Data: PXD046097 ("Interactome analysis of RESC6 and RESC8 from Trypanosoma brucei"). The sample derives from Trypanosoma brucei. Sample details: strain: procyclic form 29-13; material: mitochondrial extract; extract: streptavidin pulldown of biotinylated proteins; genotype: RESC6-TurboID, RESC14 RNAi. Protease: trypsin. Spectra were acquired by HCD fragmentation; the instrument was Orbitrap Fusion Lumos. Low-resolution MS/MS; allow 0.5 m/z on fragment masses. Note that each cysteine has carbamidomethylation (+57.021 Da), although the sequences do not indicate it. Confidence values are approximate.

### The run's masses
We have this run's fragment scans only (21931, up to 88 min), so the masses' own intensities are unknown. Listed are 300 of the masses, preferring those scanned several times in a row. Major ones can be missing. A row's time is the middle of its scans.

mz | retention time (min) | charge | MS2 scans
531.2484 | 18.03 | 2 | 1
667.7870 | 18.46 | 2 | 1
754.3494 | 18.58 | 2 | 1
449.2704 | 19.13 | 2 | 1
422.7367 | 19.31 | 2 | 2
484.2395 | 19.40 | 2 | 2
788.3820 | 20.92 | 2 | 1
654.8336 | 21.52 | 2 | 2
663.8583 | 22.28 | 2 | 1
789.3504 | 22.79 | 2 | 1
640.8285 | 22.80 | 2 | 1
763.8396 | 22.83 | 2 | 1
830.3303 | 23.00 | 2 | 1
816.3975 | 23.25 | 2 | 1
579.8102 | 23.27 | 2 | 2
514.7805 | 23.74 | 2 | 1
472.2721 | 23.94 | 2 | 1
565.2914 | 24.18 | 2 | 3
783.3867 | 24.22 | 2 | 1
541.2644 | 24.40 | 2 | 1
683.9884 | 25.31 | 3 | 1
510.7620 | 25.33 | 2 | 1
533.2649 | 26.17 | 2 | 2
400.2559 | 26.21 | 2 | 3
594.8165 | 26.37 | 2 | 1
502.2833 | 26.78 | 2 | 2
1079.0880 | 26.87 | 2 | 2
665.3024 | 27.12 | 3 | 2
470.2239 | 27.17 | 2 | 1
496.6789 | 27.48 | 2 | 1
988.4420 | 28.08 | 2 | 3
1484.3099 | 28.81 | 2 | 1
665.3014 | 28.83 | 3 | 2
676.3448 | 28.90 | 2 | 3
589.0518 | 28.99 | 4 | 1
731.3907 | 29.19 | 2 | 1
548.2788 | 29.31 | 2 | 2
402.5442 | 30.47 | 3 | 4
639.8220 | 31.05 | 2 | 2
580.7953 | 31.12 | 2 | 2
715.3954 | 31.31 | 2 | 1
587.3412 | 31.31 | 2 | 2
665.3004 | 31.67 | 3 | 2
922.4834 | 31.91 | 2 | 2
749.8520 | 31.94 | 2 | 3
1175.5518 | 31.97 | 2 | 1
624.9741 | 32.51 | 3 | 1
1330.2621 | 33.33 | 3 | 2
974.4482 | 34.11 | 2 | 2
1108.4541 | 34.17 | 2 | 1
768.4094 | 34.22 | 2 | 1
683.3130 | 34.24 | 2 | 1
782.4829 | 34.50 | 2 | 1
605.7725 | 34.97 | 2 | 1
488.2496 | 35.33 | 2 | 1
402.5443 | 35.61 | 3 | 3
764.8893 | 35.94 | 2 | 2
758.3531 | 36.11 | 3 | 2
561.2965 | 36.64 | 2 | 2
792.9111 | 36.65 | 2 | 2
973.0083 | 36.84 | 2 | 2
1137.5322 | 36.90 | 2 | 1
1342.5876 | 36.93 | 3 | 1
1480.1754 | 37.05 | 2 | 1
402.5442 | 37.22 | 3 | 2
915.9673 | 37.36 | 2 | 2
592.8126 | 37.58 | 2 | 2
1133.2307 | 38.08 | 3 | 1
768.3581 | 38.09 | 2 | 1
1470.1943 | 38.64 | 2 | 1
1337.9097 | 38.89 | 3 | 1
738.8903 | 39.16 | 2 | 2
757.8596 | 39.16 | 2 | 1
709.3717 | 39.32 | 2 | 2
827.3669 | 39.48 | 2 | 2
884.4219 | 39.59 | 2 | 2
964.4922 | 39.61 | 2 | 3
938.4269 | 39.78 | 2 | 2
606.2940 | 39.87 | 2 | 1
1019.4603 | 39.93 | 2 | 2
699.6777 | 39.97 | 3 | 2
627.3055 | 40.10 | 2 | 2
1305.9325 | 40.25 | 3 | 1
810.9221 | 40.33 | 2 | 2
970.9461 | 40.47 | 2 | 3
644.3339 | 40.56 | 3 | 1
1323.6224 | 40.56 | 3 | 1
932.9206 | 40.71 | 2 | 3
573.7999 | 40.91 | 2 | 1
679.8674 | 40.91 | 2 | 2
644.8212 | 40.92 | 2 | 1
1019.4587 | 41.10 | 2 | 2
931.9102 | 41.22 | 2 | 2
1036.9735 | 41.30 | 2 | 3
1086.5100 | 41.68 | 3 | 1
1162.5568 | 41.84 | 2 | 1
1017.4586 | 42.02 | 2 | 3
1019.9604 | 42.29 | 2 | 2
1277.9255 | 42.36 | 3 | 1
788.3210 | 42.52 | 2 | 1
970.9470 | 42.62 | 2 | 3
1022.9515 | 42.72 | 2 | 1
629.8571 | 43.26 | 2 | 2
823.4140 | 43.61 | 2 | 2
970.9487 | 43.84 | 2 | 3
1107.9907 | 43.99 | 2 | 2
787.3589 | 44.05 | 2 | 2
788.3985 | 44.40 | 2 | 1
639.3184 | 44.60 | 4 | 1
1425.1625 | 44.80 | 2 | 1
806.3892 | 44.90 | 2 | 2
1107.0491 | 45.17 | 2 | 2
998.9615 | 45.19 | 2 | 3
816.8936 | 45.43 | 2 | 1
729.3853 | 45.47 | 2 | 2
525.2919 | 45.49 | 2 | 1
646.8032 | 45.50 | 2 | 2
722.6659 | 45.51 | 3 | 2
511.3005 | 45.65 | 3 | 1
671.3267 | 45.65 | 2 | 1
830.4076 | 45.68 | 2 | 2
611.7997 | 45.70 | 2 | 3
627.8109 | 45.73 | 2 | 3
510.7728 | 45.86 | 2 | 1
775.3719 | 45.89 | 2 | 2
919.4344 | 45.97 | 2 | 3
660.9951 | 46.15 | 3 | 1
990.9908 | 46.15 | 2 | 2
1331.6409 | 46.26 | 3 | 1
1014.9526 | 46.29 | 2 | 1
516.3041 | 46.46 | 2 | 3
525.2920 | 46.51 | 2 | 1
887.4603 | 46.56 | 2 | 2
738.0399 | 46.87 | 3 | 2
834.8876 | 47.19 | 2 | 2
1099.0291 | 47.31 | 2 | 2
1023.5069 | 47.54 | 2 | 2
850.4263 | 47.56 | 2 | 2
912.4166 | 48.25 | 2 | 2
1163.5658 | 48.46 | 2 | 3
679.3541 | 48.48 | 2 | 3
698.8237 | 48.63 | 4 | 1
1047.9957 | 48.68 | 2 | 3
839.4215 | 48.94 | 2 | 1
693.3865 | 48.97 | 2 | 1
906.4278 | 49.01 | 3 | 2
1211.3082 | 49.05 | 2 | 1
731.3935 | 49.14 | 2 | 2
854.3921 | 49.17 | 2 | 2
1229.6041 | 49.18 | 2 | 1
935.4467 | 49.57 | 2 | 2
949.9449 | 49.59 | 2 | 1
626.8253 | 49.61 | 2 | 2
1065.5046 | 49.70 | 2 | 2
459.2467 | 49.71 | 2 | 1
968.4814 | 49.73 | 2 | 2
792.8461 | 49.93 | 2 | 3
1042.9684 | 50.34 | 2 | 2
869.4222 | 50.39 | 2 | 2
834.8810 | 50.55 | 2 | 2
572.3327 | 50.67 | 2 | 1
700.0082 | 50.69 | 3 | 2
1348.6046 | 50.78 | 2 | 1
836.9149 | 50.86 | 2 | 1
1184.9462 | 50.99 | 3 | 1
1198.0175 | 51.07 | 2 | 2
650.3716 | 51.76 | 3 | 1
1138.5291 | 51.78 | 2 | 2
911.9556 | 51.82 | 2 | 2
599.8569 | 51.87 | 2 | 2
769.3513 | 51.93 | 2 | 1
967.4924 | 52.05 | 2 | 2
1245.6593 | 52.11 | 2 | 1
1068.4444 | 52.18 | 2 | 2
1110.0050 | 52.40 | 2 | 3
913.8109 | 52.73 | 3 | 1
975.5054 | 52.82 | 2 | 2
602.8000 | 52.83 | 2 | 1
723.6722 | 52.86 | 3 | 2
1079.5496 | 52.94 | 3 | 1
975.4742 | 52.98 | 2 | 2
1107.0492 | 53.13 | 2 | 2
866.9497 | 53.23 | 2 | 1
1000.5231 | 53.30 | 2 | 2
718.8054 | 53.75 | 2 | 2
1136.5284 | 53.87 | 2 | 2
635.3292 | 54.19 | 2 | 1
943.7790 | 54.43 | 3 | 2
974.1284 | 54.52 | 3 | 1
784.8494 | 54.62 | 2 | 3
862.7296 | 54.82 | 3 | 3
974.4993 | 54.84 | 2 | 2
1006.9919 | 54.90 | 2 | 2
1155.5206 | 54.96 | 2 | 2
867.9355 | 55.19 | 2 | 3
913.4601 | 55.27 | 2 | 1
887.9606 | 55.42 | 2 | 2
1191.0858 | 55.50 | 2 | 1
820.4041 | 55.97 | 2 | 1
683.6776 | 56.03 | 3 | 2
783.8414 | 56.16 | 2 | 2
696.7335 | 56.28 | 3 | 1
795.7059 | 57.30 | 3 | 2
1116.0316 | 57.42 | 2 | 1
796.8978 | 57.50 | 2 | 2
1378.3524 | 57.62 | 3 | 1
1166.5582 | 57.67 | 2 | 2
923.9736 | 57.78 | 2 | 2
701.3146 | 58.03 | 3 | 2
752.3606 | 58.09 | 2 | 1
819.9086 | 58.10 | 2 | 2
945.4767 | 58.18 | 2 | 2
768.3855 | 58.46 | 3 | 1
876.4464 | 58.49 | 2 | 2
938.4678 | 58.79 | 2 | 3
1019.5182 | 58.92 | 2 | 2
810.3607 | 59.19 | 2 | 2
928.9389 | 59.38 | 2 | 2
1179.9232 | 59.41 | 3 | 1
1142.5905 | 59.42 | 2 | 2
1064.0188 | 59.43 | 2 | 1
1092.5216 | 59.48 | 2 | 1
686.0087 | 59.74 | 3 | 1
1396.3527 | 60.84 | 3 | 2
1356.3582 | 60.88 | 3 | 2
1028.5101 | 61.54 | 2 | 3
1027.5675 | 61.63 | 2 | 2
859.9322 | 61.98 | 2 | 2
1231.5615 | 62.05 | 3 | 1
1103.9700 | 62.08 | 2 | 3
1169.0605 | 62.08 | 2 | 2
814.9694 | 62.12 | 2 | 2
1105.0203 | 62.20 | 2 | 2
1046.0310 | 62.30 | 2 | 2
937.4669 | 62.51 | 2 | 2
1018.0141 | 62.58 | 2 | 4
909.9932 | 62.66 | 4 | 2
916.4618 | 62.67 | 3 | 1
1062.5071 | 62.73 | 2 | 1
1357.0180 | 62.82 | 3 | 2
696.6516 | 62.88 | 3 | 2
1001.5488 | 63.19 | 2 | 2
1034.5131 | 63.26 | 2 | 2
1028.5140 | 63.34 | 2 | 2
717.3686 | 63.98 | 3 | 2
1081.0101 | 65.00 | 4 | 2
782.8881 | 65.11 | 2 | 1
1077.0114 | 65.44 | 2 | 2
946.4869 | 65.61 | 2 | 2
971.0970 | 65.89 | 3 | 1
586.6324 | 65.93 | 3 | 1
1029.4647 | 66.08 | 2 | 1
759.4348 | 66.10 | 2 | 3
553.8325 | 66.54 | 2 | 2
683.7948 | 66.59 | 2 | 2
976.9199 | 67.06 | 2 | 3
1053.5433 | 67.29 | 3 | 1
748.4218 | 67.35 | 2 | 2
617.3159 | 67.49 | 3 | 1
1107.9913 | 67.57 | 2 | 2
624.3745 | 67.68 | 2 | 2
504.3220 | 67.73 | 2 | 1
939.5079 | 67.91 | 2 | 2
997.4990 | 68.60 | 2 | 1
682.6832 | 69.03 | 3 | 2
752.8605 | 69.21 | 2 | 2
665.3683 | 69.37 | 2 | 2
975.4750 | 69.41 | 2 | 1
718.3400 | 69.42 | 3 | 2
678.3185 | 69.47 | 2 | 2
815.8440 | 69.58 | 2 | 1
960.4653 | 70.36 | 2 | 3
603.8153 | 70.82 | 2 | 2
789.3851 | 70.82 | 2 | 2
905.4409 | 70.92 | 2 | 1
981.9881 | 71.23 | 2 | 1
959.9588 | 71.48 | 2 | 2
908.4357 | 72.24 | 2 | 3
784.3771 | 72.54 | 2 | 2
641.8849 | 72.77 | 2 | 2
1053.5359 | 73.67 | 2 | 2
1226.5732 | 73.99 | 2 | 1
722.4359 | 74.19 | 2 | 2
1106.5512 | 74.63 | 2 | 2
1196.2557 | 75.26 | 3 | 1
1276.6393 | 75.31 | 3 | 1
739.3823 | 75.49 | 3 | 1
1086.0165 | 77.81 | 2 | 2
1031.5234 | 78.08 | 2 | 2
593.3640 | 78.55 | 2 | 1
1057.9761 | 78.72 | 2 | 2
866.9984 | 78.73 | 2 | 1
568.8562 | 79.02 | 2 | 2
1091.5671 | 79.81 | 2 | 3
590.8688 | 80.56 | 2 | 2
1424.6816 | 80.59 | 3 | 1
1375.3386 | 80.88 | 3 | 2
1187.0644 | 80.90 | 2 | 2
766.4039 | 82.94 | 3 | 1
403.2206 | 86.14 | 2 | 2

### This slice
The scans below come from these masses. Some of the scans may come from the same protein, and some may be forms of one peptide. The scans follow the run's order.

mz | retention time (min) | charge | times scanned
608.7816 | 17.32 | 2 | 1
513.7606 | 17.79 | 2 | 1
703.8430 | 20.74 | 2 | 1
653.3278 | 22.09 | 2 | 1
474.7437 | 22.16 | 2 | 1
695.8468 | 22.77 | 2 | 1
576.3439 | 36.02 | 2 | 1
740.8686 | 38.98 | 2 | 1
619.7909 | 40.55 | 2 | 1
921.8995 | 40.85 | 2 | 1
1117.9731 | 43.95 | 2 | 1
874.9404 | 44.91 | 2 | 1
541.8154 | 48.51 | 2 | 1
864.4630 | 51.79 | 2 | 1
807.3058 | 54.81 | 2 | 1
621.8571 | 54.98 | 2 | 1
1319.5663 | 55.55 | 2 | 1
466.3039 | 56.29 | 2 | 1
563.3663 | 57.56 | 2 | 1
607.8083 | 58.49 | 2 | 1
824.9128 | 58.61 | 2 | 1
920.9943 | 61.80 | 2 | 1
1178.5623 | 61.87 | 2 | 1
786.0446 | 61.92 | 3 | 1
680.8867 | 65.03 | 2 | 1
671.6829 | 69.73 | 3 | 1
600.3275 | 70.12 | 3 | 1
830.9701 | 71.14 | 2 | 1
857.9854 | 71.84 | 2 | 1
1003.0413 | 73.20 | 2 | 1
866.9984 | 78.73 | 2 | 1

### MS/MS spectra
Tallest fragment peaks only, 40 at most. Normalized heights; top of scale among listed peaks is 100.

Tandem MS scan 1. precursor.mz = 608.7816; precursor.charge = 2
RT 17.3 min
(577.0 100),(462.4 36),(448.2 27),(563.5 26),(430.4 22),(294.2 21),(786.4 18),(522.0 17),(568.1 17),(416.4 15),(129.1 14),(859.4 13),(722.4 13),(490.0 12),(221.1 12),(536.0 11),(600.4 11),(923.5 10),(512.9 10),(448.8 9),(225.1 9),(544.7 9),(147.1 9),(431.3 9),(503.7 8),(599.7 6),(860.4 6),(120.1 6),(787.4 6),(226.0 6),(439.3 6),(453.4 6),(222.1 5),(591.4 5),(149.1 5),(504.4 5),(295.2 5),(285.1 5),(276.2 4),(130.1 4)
Peptide: M(+15.99)REHSEHFK, 98%
Ions assigned:
147.1,y1
294.2,y2
431.3,y3
786.4,b6
923.5,b7
462.4,b7^2
129.1,y1-H2O
448.2,y7-H2O^2
599.7,prec-H2O^2
787.4,b6 isotope

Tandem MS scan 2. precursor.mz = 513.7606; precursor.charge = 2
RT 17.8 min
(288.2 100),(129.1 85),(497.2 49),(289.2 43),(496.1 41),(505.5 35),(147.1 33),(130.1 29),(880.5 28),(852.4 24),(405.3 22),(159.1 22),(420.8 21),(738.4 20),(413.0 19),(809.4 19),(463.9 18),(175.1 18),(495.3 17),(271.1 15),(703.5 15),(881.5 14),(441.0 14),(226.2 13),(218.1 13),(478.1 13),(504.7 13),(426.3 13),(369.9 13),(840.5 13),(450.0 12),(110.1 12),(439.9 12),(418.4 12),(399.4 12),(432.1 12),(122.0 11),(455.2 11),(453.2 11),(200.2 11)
Peptide: WHREEAAK, 99%
Ions assigned:
147.1,y1
218.1,y2
418.4,y4
703.5,y6
840.5,y7
420.8,y7^2
738.4,b5
369.9,b5^2
809.4,b6
405.3,b6^2
880.5,b7
441.0,b7^2
129.1,y1-H2O
200.2,y2-H2O
271.1,y3-H2O
504.7,prec-H2O^2
110.1,immonium H
881.5,b7 isotope

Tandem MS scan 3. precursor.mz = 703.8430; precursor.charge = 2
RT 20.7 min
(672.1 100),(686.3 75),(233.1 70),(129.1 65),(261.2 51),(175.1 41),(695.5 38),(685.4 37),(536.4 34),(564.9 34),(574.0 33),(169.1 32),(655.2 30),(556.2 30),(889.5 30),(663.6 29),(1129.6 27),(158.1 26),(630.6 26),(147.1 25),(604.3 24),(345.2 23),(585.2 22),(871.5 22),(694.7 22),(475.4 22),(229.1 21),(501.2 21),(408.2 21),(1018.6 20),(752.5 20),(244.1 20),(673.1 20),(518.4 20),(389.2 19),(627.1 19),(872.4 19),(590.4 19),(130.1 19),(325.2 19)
Peptide: M(+15.99)IQEHTDKFNK, 99%
Ions assigned:
147.1,y1
408.2,y3
536.4,y4
752.5,y6
889.5,y7
1018.6,y8
630.6,y10^2
389.2,b3
518.4,b4
655.2,b5
871.5,b7
129.1,y1-H2O
501.2,b4-NH3
233.1,a2
244.1,y2-NH3 or b2-NH3
261.2,y2 or b2
574.0,y9^2 or b9^2
1129.6,b9-NH3 or y9-NH3
694.7,prec-H2O^2

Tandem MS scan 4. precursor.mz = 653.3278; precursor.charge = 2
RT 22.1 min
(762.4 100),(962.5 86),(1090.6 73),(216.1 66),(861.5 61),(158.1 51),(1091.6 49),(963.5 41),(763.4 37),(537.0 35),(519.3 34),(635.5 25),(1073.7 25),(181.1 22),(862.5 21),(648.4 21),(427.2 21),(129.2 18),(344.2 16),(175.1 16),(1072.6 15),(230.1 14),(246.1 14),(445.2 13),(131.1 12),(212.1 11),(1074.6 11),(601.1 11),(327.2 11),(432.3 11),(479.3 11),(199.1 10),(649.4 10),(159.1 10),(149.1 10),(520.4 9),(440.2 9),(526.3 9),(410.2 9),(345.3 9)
Peptide: SQQTVNESSVAR, 99%
Ions assigned:
175.1,y1
246.1,y2
345.3,y3
432.3,y4
519.3,y5
648.4,y6
762.4,y7
861.5,y8
962.5,y9
1090.6,y10
216.1,b2
344.2,b3
445.2,b4
1072.6,y10-H2O
1073.7,y10-NH3
537.0,y10-H2O^2
199.1,b2-NH3
427.2,b4-H2O
526.3,b5-H2O
327.2,y3-H2O or b3-NH3
520.4,y5 isotope
649.4,y6 isotope
763.4,y7 isotope
862.5,y8 isotope
963.5,y9 isotope
1074.6,y10-NH3 isotope
1091.6,y10 isotope

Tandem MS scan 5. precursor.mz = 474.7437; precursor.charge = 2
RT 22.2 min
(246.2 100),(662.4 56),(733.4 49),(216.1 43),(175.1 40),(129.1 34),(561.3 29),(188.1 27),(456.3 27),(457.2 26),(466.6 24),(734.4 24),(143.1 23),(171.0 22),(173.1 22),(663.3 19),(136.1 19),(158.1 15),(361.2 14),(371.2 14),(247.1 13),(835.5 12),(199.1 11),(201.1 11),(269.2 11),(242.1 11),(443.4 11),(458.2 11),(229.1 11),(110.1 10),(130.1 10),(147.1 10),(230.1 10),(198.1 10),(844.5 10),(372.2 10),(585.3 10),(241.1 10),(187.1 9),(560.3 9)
Peptide: NTATSIDAR, 99%
Ions assigned:
175.1,y1
246.2,y2
361.2,y3
561.3,y5
662.4,y6
733.4,y7
216.1,b2
158.1,y1-NH3
229.1,y2-NH3
456.3,y4-H2O
198.1,b2-H2O
199.1,b2-NH3
269.2,b3-H2O
371.2,b4-NH3
188.1,a2
560.3,a6
663.3,y6 isotope
734.4,y7 isotope

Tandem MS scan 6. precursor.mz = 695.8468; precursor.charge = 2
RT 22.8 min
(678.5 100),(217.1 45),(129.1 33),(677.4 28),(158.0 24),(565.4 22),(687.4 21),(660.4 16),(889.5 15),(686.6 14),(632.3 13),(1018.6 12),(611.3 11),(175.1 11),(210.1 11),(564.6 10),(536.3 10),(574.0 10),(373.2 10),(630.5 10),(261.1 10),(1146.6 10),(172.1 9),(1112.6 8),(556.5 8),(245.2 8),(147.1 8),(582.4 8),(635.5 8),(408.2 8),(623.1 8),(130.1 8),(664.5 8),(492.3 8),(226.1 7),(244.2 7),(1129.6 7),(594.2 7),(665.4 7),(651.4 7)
Compared with scan 3, this peptide measures about 15.99 Da lighter. The peaks in common include scan 3's y1, y3, y4, y7, y8 and y10^2. Moved by the same mass: that scan's b3 to 373.2.
Peptide: MIQEHTDKFNK, 99%
Ions assigned:
147.1,y1
261.1,y2
408.2,y3
536.3,y4
651.4,y5
889.5,y7
1018.6,y8
1146.6,y9
574.0,y9^2
630.5,y10^2
245.2,b2
373.2,b3
492.3,b8^2
129.1,y1-H2O
244.2,y2-NH3
1129.6,y9-NH3
1112.6,b9-H2O
217.1,a2
611.3,a5

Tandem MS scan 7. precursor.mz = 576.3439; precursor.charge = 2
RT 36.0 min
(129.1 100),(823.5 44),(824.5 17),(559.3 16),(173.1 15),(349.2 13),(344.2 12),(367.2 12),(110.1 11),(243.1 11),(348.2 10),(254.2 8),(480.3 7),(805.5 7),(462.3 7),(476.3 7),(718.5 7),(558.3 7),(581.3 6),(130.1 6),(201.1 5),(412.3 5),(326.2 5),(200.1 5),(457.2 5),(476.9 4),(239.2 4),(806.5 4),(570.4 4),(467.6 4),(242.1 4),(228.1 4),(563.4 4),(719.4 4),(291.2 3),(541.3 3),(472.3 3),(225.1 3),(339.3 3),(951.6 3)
Peptide: SLKPGVLITHS, 99%
Ions assigned:
243.1,y2
344.2,y3
457.2,y4
570.4,y5
823.5,y8
412.3,y8^2
951.6,y9
476.3,y9^2
201.1,b2
348.2,b7^2
225.1,y2-H2O
326.2,y3-H2O
805.5,y8-H2O
173.1,a2
110.1,immonium H
806.5,y8-H2O isotope
824.5,y8 isotope

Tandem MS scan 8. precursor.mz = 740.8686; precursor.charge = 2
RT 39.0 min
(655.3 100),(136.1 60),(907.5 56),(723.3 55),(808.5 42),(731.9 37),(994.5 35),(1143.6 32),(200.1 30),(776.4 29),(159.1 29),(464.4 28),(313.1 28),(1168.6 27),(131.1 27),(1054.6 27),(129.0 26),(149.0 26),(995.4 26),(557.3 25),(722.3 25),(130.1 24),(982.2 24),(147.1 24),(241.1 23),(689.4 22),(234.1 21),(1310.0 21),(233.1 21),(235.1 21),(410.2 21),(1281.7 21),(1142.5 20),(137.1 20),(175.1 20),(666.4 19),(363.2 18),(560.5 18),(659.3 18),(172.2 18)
Peptide: QAINFVNTETSEK, 99%
Ions assigned:
147.1,y1
363.2,y3
464.4,y4
808.5,y7
907.5,y8
1054.6,y9
1168.6,y10
1281.7,y11
200.1,b2
313.1,b3
410.2,b4-NH3
557.3,b5-NH3
172.2,a2
731.9,prec-H2O^2

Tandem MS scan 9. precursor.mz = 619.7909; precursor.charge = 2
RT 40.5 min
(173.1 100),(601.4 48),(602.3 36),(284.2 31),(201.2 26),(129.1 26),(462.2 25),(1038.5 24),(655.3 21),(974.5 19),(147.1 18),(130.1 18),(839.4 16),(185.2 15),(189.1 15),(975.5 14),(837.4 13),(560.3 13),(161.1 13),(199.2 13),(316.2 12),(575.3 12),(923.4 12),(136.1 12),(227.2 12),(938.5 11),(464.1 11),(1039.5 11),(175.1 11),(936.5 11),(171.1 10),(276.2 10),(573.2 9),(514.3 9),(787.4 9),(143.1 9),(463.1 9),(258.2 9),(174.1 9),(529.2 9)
Peptide: SLDSNM(+15.99)IWEK, 99%
Ions assigned:
147.1,y1
276.2,y2
462.2,y3
575.3,y4
923.4,y7
1038.5,y8
201.2,b2
316.2,b3
129.1,y1-H2O
258.2,y2-H2O
173.1,a2
463.1,y3 isotope
1039.5,y8 isotope

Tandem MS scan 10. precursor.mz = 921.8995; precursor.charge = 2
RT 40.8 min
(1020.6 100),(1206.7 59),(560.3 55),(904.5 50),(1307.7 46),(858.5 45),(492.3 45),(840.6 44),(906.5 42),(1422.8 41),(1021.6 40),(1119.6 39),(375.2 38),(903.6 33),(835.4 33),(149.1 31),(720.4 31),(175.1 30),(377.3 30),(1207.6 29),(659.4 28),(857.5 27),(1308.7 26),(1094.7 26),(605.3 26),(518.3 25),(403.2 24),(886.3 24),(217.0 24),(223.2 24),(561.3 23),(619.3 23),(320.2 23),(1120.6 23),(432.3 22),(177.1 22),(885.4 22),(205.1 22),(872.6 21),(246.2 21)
Peptide: ESGFDTSVNADDIDTEK, 99%
Ions assigned:
377.3,y3
492.3,y4
605.3,y5
720.4,y6
835.4,y7
906.5,y8
1020.6,y9
1119.6,y10
560.3,y10^2
1206.7,y11
1307.7,y12
1422.8,y13
857.5,y16^2
217.0,b2
403.2,b4-H2O
518.3,b5-H2O
619.3,b6-H2O
246.2,a3
1021.6,y9 isotope
1120.6,y10 isotope
1207.6,y11 isotope
1308.7,y12 isotope

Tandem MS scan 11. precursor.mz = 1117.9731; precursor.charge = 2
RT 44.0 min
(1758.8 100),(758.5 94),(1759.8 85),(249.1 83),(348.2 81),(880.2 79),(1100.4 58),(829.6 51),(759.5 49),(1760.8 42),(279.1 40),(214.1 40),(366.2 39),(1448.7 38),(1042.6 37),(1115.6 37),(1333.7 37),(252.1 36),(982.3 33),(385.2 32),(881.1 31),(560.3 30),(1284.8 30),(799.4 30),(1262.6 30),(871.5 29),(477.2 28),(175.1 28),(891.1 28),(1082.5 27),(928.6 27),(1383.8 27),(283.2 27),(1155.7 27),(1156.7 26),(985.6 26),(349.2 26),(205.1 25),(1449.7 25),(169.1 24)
Peptide: TM(+15.99)VEPGGVDAFSNDCTYAER, 90%
Ions assigned:
175.1,y1
799.4,y6
1115.6,y9
1262.6,y10
1333.7,y11
1448.7,y12
1758.8,y16
880.2,y16^2
249.1,b2
348.2,b3
477.2,b4
1449.7,y12 isotope
1759.8,y16 isotope

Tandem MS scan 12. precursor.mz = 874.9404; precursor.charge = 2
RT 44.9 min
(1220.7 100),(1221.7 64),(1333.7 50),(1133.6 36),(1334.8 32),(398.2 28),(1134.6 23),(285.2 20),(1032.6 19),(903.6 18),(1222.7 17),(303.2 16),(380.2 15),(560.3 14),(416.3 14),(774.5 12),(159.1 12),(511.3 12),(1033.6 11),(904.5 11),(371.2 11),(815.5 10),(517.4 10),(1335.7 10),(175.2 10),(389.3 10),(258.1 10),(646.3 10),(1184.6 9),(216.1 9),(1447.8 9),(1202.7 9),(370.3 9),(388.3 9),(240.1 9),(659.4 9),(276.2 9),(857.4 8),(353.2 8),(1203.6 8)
Peptide: SAGSLLSTEEQEQLTR, 99%
Ions assigned:
175.2,y1
276.2,y2
389.3,y3
517.4,y4
646.3,y5
774.5,y6
903.6,y7
1032.6,y8
1133.6,y9
1220.7,y10
1333.7,y11
159.1,b2
216.1,b3
303.2,b4
416.3,b5
371.2,y3-H2O
1202.7,y10-H2O
285.2,b4-H2O
398.2,b5-H2O
511.3,b6-H2O
388.3,a5
904.5,y7 isotope
1033.6,y8 isotope
1134.6,y9 isotope
1221.7,y10 isotope
1334.8,y11 isotope

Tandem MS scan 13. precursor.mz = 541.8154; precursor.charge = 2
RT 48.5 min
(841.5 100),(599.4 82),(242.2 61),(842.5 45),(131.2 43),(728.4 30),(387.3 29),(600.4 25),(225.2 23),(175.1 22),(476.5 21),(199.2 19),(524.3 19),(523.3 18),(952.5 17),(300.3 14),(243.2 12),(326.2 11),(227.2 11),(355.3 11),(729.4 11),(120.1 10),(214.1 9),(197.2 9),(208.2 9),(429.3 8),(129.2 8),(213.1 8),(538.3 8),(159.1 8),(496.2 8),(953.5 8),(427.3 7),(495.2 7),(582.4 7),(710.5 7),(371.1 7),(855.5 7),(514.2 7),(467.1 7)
Peptide: LQLEPDIVR, 99%
Ions assigned:
175.1,y1
387.3,y3
599.4,y5
300.3,y5^2
728.4,y6
841.5,y7
242.2,b2
355.3,b3
582.4,y5-NH3
710.5,y6-H2O
952.5,y8-NH3
476.5,y8-H2O^2
225.2,b2-NH3
467.1,b4-NH3
214.1,a2
600.4,y5 isotope
729.4,y6 isotope
842.5,y7 isotope
953.5,y8-NH3 isotope

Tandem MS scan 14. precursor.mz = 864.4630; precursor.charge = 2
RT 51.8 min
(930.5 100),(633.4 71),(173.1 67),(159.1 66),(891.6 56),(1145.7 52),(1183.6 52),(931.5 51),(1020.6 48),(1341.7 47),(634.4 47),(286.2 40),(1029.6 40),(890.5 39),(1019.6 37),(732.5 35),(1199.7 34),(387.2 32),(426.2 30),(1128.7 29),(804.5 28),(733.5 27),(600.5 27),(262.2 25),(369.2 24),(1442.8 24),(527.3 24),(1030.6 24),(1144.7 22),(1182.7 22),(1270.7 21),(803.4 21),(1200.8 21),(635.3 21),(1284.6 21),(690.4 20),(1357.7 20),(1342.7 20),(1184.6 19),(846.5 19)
Peptide: ALWSAAVVPSHDVTFK, 90%
Ions assigned:
930.5,y8
1029.6,y9
1128.7,y10
1199.7,y11
1270.7,y12
1357.7,y13
600.5,b6
1182.7,y11-NH3
159.1,immonium W
931.5,y8 isotope
1030.6,y9 isotope
1200.8,y11 isotope

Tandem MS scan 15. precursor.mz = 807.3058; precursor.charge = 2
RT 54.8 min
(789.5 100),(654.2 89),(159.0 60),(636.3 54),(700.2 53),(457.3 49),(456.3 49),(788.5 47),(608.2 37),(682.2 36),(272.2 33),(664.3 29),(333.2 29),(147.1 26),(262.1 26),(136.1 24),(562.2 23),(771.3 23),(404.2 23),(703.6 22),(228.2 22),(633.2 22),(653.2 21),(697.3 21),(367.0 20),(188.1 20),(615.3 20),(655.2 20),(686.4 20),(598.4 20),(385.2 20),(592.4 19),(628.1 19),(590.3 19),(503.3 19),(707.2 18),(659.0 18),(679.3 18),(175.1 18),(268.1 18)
Peptide: not identified

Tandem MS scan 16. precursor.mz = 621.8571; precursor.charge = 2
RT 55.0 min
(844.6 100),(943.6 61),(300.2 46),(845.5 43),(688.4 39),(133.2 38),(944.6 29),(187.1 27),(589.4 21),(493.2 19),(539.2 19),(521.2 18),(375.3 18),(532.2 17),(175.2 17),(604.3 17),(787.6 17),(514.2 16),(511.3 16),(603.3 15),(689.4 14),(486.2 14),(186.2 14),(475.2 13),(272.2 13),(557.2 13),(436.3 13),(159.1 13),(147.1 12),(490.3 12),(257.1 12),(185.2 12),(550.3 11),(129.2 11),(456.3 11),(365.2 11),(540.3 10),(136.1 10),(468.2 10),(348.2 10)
Peptide: DAIVGVVVDTVR, 99%
Ions assigned:
175.2,y1
375.3,y3
490.3,y4
589.4,y5
688.4,y6
787.6,y7
844.6,y8
943.6,y9
187.1,b2
300.2,b3
456.3,b5
159.1,a2
272.2,a3
689.4,y6 isotope
845.5,y8 isotope
944.6,y9 isotope

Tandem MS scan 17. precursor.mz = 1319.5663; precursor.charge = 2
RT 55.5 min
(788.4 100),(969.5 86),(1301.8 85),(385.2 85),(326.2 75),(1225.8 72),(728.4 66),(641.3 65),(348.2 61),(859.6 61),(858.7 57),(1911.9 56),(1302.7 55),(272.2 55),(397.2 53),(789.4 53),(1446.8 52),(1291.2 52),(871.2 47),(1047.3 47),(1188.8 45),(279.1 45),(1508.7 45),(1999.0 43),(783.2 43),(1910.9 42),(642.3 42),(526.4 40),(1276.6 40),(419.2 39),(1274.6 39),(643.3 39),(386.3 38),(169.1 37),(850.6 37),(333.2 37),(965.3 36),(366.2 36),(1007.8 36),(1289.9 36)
Peptide: STHAEDSPSAFSSYSDWSYFNPR, 99%
Ions assigned:
272.2,y2
386.3,y3
969.5,y7
1508.7,y12
1910.9,y16
1225.8,y21^2
326.2,b3
397.2,b4
526.4,b5
641.3,b6
728.4,b7
1911.9,y16 isotope

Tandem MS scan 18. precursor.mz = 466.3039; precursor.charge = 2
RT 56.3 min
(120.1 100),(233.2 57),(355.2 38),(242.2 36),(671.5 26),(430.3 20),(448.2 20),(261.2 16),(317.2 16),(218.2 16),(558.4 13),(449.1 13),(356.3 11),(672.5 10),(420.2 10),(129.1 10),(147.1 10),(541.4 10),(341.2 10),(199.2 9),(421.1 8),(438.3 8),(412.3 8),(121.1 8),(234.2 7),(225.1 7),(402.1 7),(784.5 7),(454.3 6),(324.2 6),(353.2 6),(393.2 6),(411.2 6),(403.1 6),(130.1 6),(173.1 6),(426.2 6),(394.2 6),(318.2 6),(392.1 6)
Peptide: FLIQLVAK, 99%
Ions assigned:
147.1,y1
218.2,y2
317.2,y3
430.3,y4
558.4,y5
671.5,y6
784.5,y7
261.2,b2
129.1,y1-H2O
412.3,y4-H2O
541.4,y5-NH3
233.2,a2
672.5,y6 isotope

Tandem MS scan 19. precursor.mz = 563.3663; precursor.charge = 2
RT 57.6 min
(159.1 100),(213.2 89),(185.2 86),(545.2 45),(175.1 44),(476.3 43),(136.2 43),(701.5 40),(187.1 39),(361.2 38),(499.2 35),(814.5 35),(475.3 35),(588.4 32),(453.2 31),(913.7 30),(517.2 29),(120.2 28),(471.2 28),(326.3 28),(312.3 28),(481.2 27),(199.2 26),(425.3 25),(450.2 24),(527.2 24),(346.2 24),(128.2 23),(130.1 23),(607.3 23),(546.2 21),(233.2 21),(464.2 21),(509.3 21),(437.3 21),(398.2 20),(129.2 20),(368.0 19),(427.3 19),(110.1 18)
Peptide: VLVLLIEAQK, 95%
Ions assigned:
346.2,y3
475.3,y4
588.4,y5
701.5,y6
814.5,y7
913.7,y8
213.2,b2
312.3,b3
425.3,b4
130.1,y1-NH3
185.2,a2

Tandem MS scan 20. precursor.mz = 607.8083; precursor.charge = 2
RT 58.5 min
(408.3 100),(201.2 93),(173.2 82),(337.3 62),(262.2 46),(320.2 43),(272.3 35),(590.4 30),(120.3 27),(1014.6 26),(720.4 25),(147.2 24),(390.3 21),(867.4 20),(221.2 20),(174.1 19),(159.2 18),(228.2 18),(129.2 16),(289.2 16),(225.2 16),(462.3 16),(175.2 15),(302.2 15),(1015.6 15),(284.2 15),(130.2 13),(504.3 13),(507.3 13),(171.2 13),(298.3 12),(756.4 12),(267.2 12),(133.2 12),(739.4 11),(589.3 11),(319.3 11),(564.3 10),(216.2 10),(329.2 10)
Peptide: SIFFTDLTDR, 99%
Ions assigned:
175.2,y1
504.3,y4
720.4,y6
867.4,y7
1014.6,y8
564.3,y9^2
201.2,b2
173.2,a2
320.2,a3
120.3,immonium F
1015.6,y8 isotope

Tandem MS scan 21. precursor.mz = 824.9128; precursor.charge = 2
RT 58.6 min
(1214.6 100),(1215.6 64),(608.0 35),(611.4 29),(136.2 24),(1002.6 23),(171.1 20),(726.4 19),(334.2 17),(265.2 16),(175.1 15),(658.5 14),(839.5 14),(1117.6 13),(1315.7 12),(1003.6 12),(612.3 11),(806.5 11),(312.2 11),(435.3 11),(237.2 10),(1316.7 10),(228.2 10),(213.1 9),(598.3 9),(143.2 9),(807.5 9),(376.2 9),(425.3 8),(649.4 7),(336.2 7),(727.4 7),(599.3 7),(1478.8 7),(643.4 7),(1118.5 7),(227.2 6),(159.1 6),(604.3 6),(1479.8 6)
Peptide: VAYTPDYLDWLHR, 99%
Ions assigned:
175.1,y1
312.2,y2
425.3,y3
611.4,y4
726.4,y5
839.5,y6
1002.6,y7
1117.6,y8
1214.6,y9
608.0,y9^2
1315.7,y10
658.5,y10^2
1478.8,y11
171.1,b2
334.2,b3
435.3,b4
649.4,y10-H2O^2
143.2,a2
136.2,immonium Y
159.1,immonium W
612.3,y4 isotope
727.4,y5 isotope
1003.6,y7 isotope
1118.5,y8 isotope
1215.6,y9 isotope
1316.7,y10 isotope
1479.8,y11 isotope

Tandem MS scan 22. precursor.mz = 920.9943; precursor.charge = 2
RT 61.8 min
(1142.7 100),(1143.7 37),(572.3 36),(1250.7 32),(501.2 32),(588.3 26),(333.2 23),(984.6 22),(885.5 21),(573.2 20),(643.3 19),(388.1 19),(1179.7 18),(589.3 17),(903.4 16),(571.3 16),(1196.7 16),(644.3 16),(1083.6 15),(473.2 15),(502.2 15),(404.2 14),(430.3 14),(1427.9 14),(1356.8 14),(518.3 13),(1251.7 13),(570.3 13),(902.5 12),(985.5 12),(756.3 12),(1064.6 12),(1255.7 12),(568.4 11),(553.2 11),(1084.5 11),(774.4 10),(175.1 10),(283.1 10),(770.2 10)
Peptide: DAVQATLPSVATAADALAR, 90%
Ions assigned:
175.1,y1
430.3,y4
1142.7,y12
572.3,y12^2
1255.7,y13
1356.8,y14
1427.9,y15
568.4,b6-H2O
1143.7,y12 isotope

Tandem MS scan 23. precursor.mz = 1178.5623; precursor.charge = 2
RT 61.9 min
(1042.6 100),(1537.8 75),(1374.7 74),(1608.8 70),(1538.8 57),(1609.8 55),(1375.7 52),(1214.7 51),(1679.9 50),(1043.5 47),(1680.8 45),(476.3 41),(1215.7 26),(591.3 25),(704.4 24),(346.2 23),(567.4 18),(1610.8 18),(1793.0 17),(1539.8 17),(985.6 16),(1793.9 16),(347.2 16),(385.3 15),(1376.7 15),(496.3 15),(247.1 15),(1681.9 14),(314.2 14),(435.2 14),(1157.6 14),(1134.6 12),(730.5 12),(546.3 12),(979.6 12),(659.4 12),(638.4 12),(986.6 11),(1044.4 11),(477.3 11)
Peptide: YTVAELAAYCGDGPALLDETAR, 99%
Ions assigned:
476.3,y4
591.3,y5
704.4,y6
985.6,y9
1042.6,y10
1157.6,y11
1214.7,y12
1374.7,y13
1537.8,y14
1608.8,y15
1679.9,y16
1793.0,y17
435.2,b4
1539.8,b15
247.1,b2-H2O
346.2,b3-H2O
546.3,b5-H2O
659.4,b6-H2O
730.5,b7-H2O
477.3,y4 isotope
986.6,y9 isotope
1043.5,y10 isotope
1215.7,y12 isotope
1375.7,y13 isotope
1538.8,y14 isotope
1609.8,y15 isotope
1680.8,y16 isotope
1793.9,y17 isotope

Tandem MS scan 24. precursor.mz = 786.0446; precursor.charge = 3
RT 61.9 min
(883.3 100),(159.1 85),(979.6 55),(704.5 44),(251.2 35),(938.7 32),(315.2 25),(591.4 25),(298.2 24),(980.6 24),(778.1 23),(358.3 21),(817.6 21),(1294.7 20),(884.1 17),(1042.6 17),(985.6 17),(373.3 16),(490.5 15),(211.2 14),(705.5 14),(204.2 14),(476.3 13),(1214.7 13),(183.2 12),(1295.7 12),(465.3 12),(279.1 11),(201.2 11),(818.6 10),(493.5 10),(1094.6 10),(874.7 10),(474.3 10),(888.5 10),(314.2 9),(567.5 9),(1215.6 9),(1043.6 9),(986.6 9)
Same neutral mass as scan 23, at another charge and at about the same time. Shared peaks include scan 23's y4, y5, y6, y9, y10 and y12.
Peptide: YTVAELAAYCGDGPALLDETAR, 90%
Ions assigned:
476.3,y4
591.4,y5
704.5,y6
817.6,y7
888.5,y8
985.6,y9
493.5,y9^2
1042.6,y10
1214.7,y12
883.3,b17^2
874.7,b17-H2O^2
705.5,y6 isotope
818.6,y7 isotope
986.6,y9 isotope
1043.6,y10 isotope
1215.6,y12 isotope

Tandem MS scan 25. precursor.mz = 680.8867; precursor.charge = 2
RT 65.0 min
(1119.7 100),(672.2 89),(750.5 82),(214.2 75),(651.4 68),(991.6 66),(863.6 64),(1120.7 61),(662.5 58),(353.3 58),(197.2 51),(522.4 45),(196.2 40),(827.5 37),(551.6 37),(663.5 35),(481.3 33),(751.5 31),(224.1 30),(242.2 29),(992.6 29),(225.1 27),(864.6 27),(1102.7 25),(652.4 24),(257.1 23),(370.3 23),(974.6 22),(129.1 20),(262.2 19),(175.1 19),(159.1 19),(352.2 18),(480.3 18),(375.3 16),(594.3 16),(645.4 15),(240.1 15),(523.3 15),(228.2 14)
Peptide: QIQQLVEFLSR, 99%
Ions assigned:
175.1,y1
262.2,y2
375.3,y3
522.4,y4
651.4,y5
750.5,y6
863.6,y7
991.6,y8
1119.7,y9
242.2,b2
370.3,b3
974.6,y8-NH3
1102.7,y9-NH3
224.1,b2-H2O
352.2,b3-H2O
353.3,b3-NH3
480.3,b4-H2O
481.3,b4-NH3
594.3,b5-NH3
214.2,a2
672.2,prec-H2O^2
523.3,y4 isotope
652.4,y5 isotope
751.5,y6 isotope
864.6,y7 isotope
992.6,y8 isotope
1120.7,y9 isotope

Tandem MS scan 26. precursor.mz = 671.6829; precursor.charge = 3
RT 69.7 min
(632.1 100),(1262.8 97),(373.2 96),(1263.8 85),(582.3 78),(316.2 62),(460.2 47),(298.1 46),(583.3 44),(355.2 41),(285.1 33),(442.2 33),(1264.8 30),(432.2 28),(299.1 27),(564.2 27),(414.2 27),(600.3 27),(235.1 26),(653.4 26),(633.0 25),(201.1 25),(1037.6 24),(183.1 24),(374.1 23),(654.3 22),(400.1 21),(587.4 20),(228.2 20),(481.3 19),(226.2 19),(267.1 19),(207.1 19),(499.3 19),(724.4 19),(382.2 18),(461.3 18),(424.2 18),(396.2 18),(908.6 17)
Peptide: M(+15.99)SSGSATIPQEALHWLLR, 90%
Ions assigned:
201.1,y3^2
587.4,y4
724.4,y5
908.6,y7
1037.6,y8
1262.8,y10
632.1,y10^2
235.1,b2
207.1,a2
1263.8,y10 isotope

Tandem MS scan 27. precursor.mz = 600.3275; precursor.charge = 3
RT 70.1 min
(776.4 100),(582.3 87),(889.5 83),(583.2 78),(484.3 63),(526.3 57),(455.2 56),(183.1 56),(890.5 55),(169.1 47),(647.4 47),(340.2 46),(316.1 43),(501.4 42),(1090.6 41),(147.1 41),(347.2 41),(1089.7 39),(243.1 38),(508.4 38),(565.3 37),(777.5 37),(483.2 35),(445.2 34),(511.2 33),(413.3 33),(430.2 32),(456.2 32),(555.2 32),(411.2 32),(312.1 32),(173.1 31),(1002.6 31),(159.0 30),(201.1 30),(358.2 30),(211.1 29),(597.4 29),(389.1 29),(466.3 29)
Peptide: APLEDALSLLEYHSLK, 99%
Ions assigned:
147.1,y1
347.2,y3
484.3,y4
647.4,y5
776.4,y6
389.1,y6^2
889.5,y7
445.2,y7^2
1002.6,y8
1089.7,y9
169.1,b2
411.2,b4
526.3,b5
597.4,b6
466.3,y4-H2O
358.2,y9-H2O^3
777.5,y6 isotope
890.5,y7 isotope

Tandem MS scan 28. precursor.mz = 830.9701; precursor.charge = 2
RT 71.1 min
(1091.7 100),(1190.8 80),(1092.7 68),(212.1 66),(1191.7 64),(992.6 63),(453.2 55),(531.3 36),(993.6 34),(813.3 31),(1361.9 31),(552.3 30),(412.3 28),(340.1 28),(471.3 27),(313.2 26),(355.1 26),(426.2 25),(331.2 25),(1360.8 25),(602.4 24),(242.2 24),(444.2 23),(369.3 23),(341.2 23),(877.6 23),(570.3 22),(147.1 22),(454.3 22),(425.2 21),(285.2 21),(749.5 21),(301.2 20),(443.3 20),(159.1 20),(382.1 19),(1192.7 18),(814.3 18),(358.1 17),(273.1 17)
Peptide: GTAAGLVVDQFASLAIK, 99%
Ions assigned:
147.1,y1
331.2,y3
444.2,y4
531.3,y5
602.4,y6
749.5,y7
877.6,y8
992.6,y9
1091.7,y10
1190.8,y11
1360.8,y13
159.1,b2
301.2,b4
358.1,b5
471.3,b6
570.3,b7
242.2,y2-H2O
313.2,y3-H2O
212.1,b3-H2O
340.1,b5-H2O
453.2,b6-H2O
552.3,b7-H2O
273.1,a4
443.3,a6
454.3,b6-H2O isotope
993.6,y9 isotope
1092.7,y10 isotope
1191.7,y11 isotope

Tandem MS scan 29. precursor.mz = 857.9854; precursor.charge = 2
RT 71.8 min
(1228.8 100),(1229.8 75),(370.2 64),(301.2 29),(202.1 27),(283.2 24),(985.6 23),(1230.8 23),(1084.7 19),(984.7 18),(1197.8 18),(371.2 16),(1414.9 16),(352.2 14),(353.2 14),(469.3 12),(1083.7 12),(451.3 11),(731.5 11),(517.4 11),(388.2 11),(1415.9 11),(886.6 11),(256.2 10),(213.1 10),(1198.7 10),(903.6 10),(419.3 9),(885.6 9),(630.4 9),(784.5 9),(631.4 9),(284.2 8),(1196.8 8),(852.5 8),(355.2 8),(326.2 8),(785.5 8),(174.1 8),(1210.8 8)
Peptide: NSVSVPDITATLGTLVK, 99%
Ions assigned:
517.4,y5
630.4,y6
731.5,y7
903.6,y9
1228.8,y12
1414.9,y14
202.1,b2
301.2,b3
388.2,b4
984.7,b10
1198.7,b12
886.6,y9-NH3
1210.8,y12-H2O
283.2,b3-H2O
370.2,b4-H2O
469.3,b5-H2O
174.1,a2
784.5,y8-H2O or a8
885.6,y9-H2O or a9
1229.8,y12 isotope
1415.9,y14 isotope

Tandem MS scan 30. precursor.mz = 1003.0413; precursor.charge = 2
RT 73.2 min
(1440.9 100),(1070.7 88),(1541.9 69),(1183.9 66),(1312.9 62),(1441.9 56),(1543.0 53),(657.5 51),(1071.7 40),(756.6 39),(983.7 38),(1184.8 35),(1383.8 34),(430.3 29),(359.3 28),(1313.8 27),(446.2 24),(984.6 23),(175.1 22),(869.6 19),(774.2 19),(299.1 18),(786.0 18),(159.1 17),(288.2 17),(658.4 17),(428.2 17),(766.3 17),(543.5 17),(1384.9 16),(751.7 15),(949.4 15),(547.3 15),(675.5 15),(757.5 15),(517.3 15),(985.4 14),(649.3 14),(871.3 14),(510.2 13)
Peptide: GTTGFTGAELSNLVNIAAIR, 99%
Ions assigned:
175.1,y1
288.2,y2
359.3,y3
430.3,y4
543.5,y5
657.5,y6
756.6,y7
869.6,y8
983.7,y9
1070.7,y10
1183.9,y11
1312.9,y12
1383.8,y13
1440.9,y14
1541.9,y15
159.1,b2
299.1,b4-H2O
446.2,b5-H2O
547.3,b6-H2O
658.4,y6 isotope
757.5,y7 isotope
984.6,y9 isotope
1071.7,y10 isotope
1184.8,y11 isotope
1313.8,y12 isotope
1384.9,y13 isotope
1441.9,y14 isotope
1543.0,y15 isotope

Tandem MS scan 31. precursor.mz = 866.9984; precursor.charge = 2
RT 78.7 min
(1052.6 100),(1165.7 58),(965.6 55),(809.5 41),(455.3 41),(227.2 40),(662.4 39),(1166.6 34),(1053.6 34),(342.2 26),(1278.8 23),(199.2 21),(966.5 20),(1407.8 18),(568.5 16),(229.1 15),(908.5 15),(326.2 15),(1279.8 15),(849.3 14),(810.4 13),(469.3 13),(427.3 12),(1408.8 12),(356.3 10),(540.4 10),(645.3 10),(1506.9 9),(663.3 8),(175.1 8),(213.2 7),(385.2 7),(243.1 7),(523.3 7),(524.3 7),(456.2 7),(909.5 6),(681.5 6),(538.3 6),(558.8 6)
Peptide: LLVEILSGVFPTTTSR, 99%
Ions assigned:
175.1,y1
662.4,y6
809.5,y7
908.5,y8
965.6,y9
1052.6,y10
1165.7,y11
1278.8,y12
1407.8,y13
1506.9,y14
227.2,b2
326.2,b3
455.3,b4
568.5,b5
681.5,b6
645.3,y6-NH3
199.2,a2
427.3,a4
540.4,a5
456.2,b4 isotope
663.3,y6 isotope
810.4,y7 isotope
909.5,y8 isotope
966.5,y9 isotope
1053.6,y10 isotope
1166.6,y11 isotope
1279.8,y12 isotope
1408.8,y13 isotope

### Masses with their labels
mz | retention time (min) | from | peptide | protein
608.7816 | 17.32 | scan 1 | M(+15.99)REHSEHFK | KMP-11/1
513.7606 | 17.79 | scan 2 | WHREEAAK | DUF4460 domain-containing protein (Q38FQ8)
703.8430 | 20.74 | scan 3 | M(+15.99)IQEHTDKFNK | KMP-11/1
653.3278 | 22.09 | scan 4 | SQQTVNESSVAR | DUF4460 domain-containing protein (Q38FQ8)
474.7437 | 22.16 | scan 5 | NTATSIDAR | Mitochondrial SSU ribosomal protein (Q386Q7)
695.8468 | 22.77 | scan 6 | MIQEHTDKFNK | KMP-11/1
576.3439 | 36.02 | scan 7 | SLKPGVLITHS | 25N14.5
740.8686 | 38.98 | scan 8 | QAINFVNTETSEK | Tb05.27M3.474
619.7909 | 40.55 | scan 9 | SLDSNM(+15.99)IWEK | Mitochondrial SSU ribosomal protein (Q386Q7)
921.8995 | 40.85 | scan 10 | ESGFDTSVNADDIDTEK | Tb05.27M3.474
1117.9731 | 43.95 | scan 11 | TM(+15.99)VEPGGVDAFSNDCTYAER | DUF4460 domain-containing protein (Q38FQ8)
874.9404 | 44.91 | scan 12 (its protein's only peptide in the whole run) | SAGSLLSTEEQEQLTR | peptide chain release factor N(5)-glutamine methyltransferase (Q389Z0) (rests on one peptide)
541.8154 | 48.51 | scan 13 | LQLEPDIVR | Tb05.27M3.474
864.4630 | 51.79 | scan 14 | ALWSAAVVPSHDVTFK | Tb05.27M3.474
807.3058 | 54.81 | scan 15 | unassigned | -
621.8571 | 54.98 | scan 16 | DAIVGVVVDTVR | Tb05.27M3.474
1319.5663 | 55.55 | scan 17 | STHAEDSPSAFSSYSDWSYFNPR | Mitochondrial SSU ribosomal protein (Q386Q7)
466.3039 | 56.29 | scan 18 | FLIQLVAK | Tb05.27M3.474
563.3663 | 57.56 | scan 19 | VLVLLIEAQK | Tb05.27M3.474
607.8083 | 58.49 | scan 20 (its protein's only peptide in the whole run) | SIFFTDLTDR | Tb05.29K2.440 (rests on one peptide)
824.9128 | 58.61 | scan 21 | VAYTPDYLDWLHR | Mitochondrial SSU ribosomal protein (Q386Q7)
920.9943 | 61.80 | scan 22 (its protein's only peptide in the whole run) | DAVQATLPSVATAADALAR | Protein-serine/threonine kinase (Q385U0) (rests on one peptide)
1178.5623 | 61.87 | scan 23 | YTVAELAAYCGDGPALLDETAR | Uncharacterized protein (Q389Z3)
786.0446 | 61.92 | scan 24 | YTVAELAAYCGDGPALLDETAR | Uncharacterized protein (Q389Z3)
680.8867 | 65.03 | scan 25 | QIQQLVEFLSR | Tb05.27M3.474
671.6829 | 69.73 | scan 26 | M(+15.99)SSGSATIPQEALHWLLR | Uncharacterized protein (Q385L8)
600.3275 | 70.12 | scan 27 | APLEDALSLLEYHSLK | Tb05.27M3.474
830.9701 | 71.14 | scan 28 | GTAAGLVVDQFASLAIK | Tb05.27M3.474
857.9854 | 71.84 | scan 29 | NSVSVPDITATLGTLVK | Tb05.27M3.474
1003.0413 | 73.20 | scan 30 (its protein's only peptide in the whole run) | GTTGFTGAELSNLVNIAAIR | Mitochondrial ATP-dependent zinc metallopeptidase, putative (Q38AK2) (rests on one peptide)
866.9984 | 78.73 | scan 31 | LLVEILSGVFPTTTSR | Tb05.27M3.474

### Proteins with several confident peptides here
- Scans 1, 3 and 6: 2 peptides of Kinetoplastid membrane protein 11 (KMP-11/1, P69300). These scans cover residues 54-64 and 66-74 of its 92 residues.
- Scans 2, 4 and 11: 3 peptides of DUF4460 domain-containing protein (Tb09.160.1280, Q38FQ8). These scans cover residues 23-34, 408-427 and 620-627 of its 676 residues.
- Scans 5, 9, 17 and 21: 4 peptides of Mitochondrial SSU ribosomal protein (Tb11.02.0130, Q386Q7). These scans cover residues 73-85, 215-224, 481-489 and 514-536 of its 747 residues.
- Scans 8, 10, 13, 14, 16, 18, 19, 25, 27, 28, 29 and 31: 12 peptides of Uncharacterized protein (Tb05.27M3.474, Q57Z60). These scans cover residues 130-138, 484-495, 657-667, 734-750, 1594-1601, 2502-2518, 2819-2834, 2873-2882, 2960-2975, 3579-3594, 3760-3772 and 4582-4598 of its 4692 residues.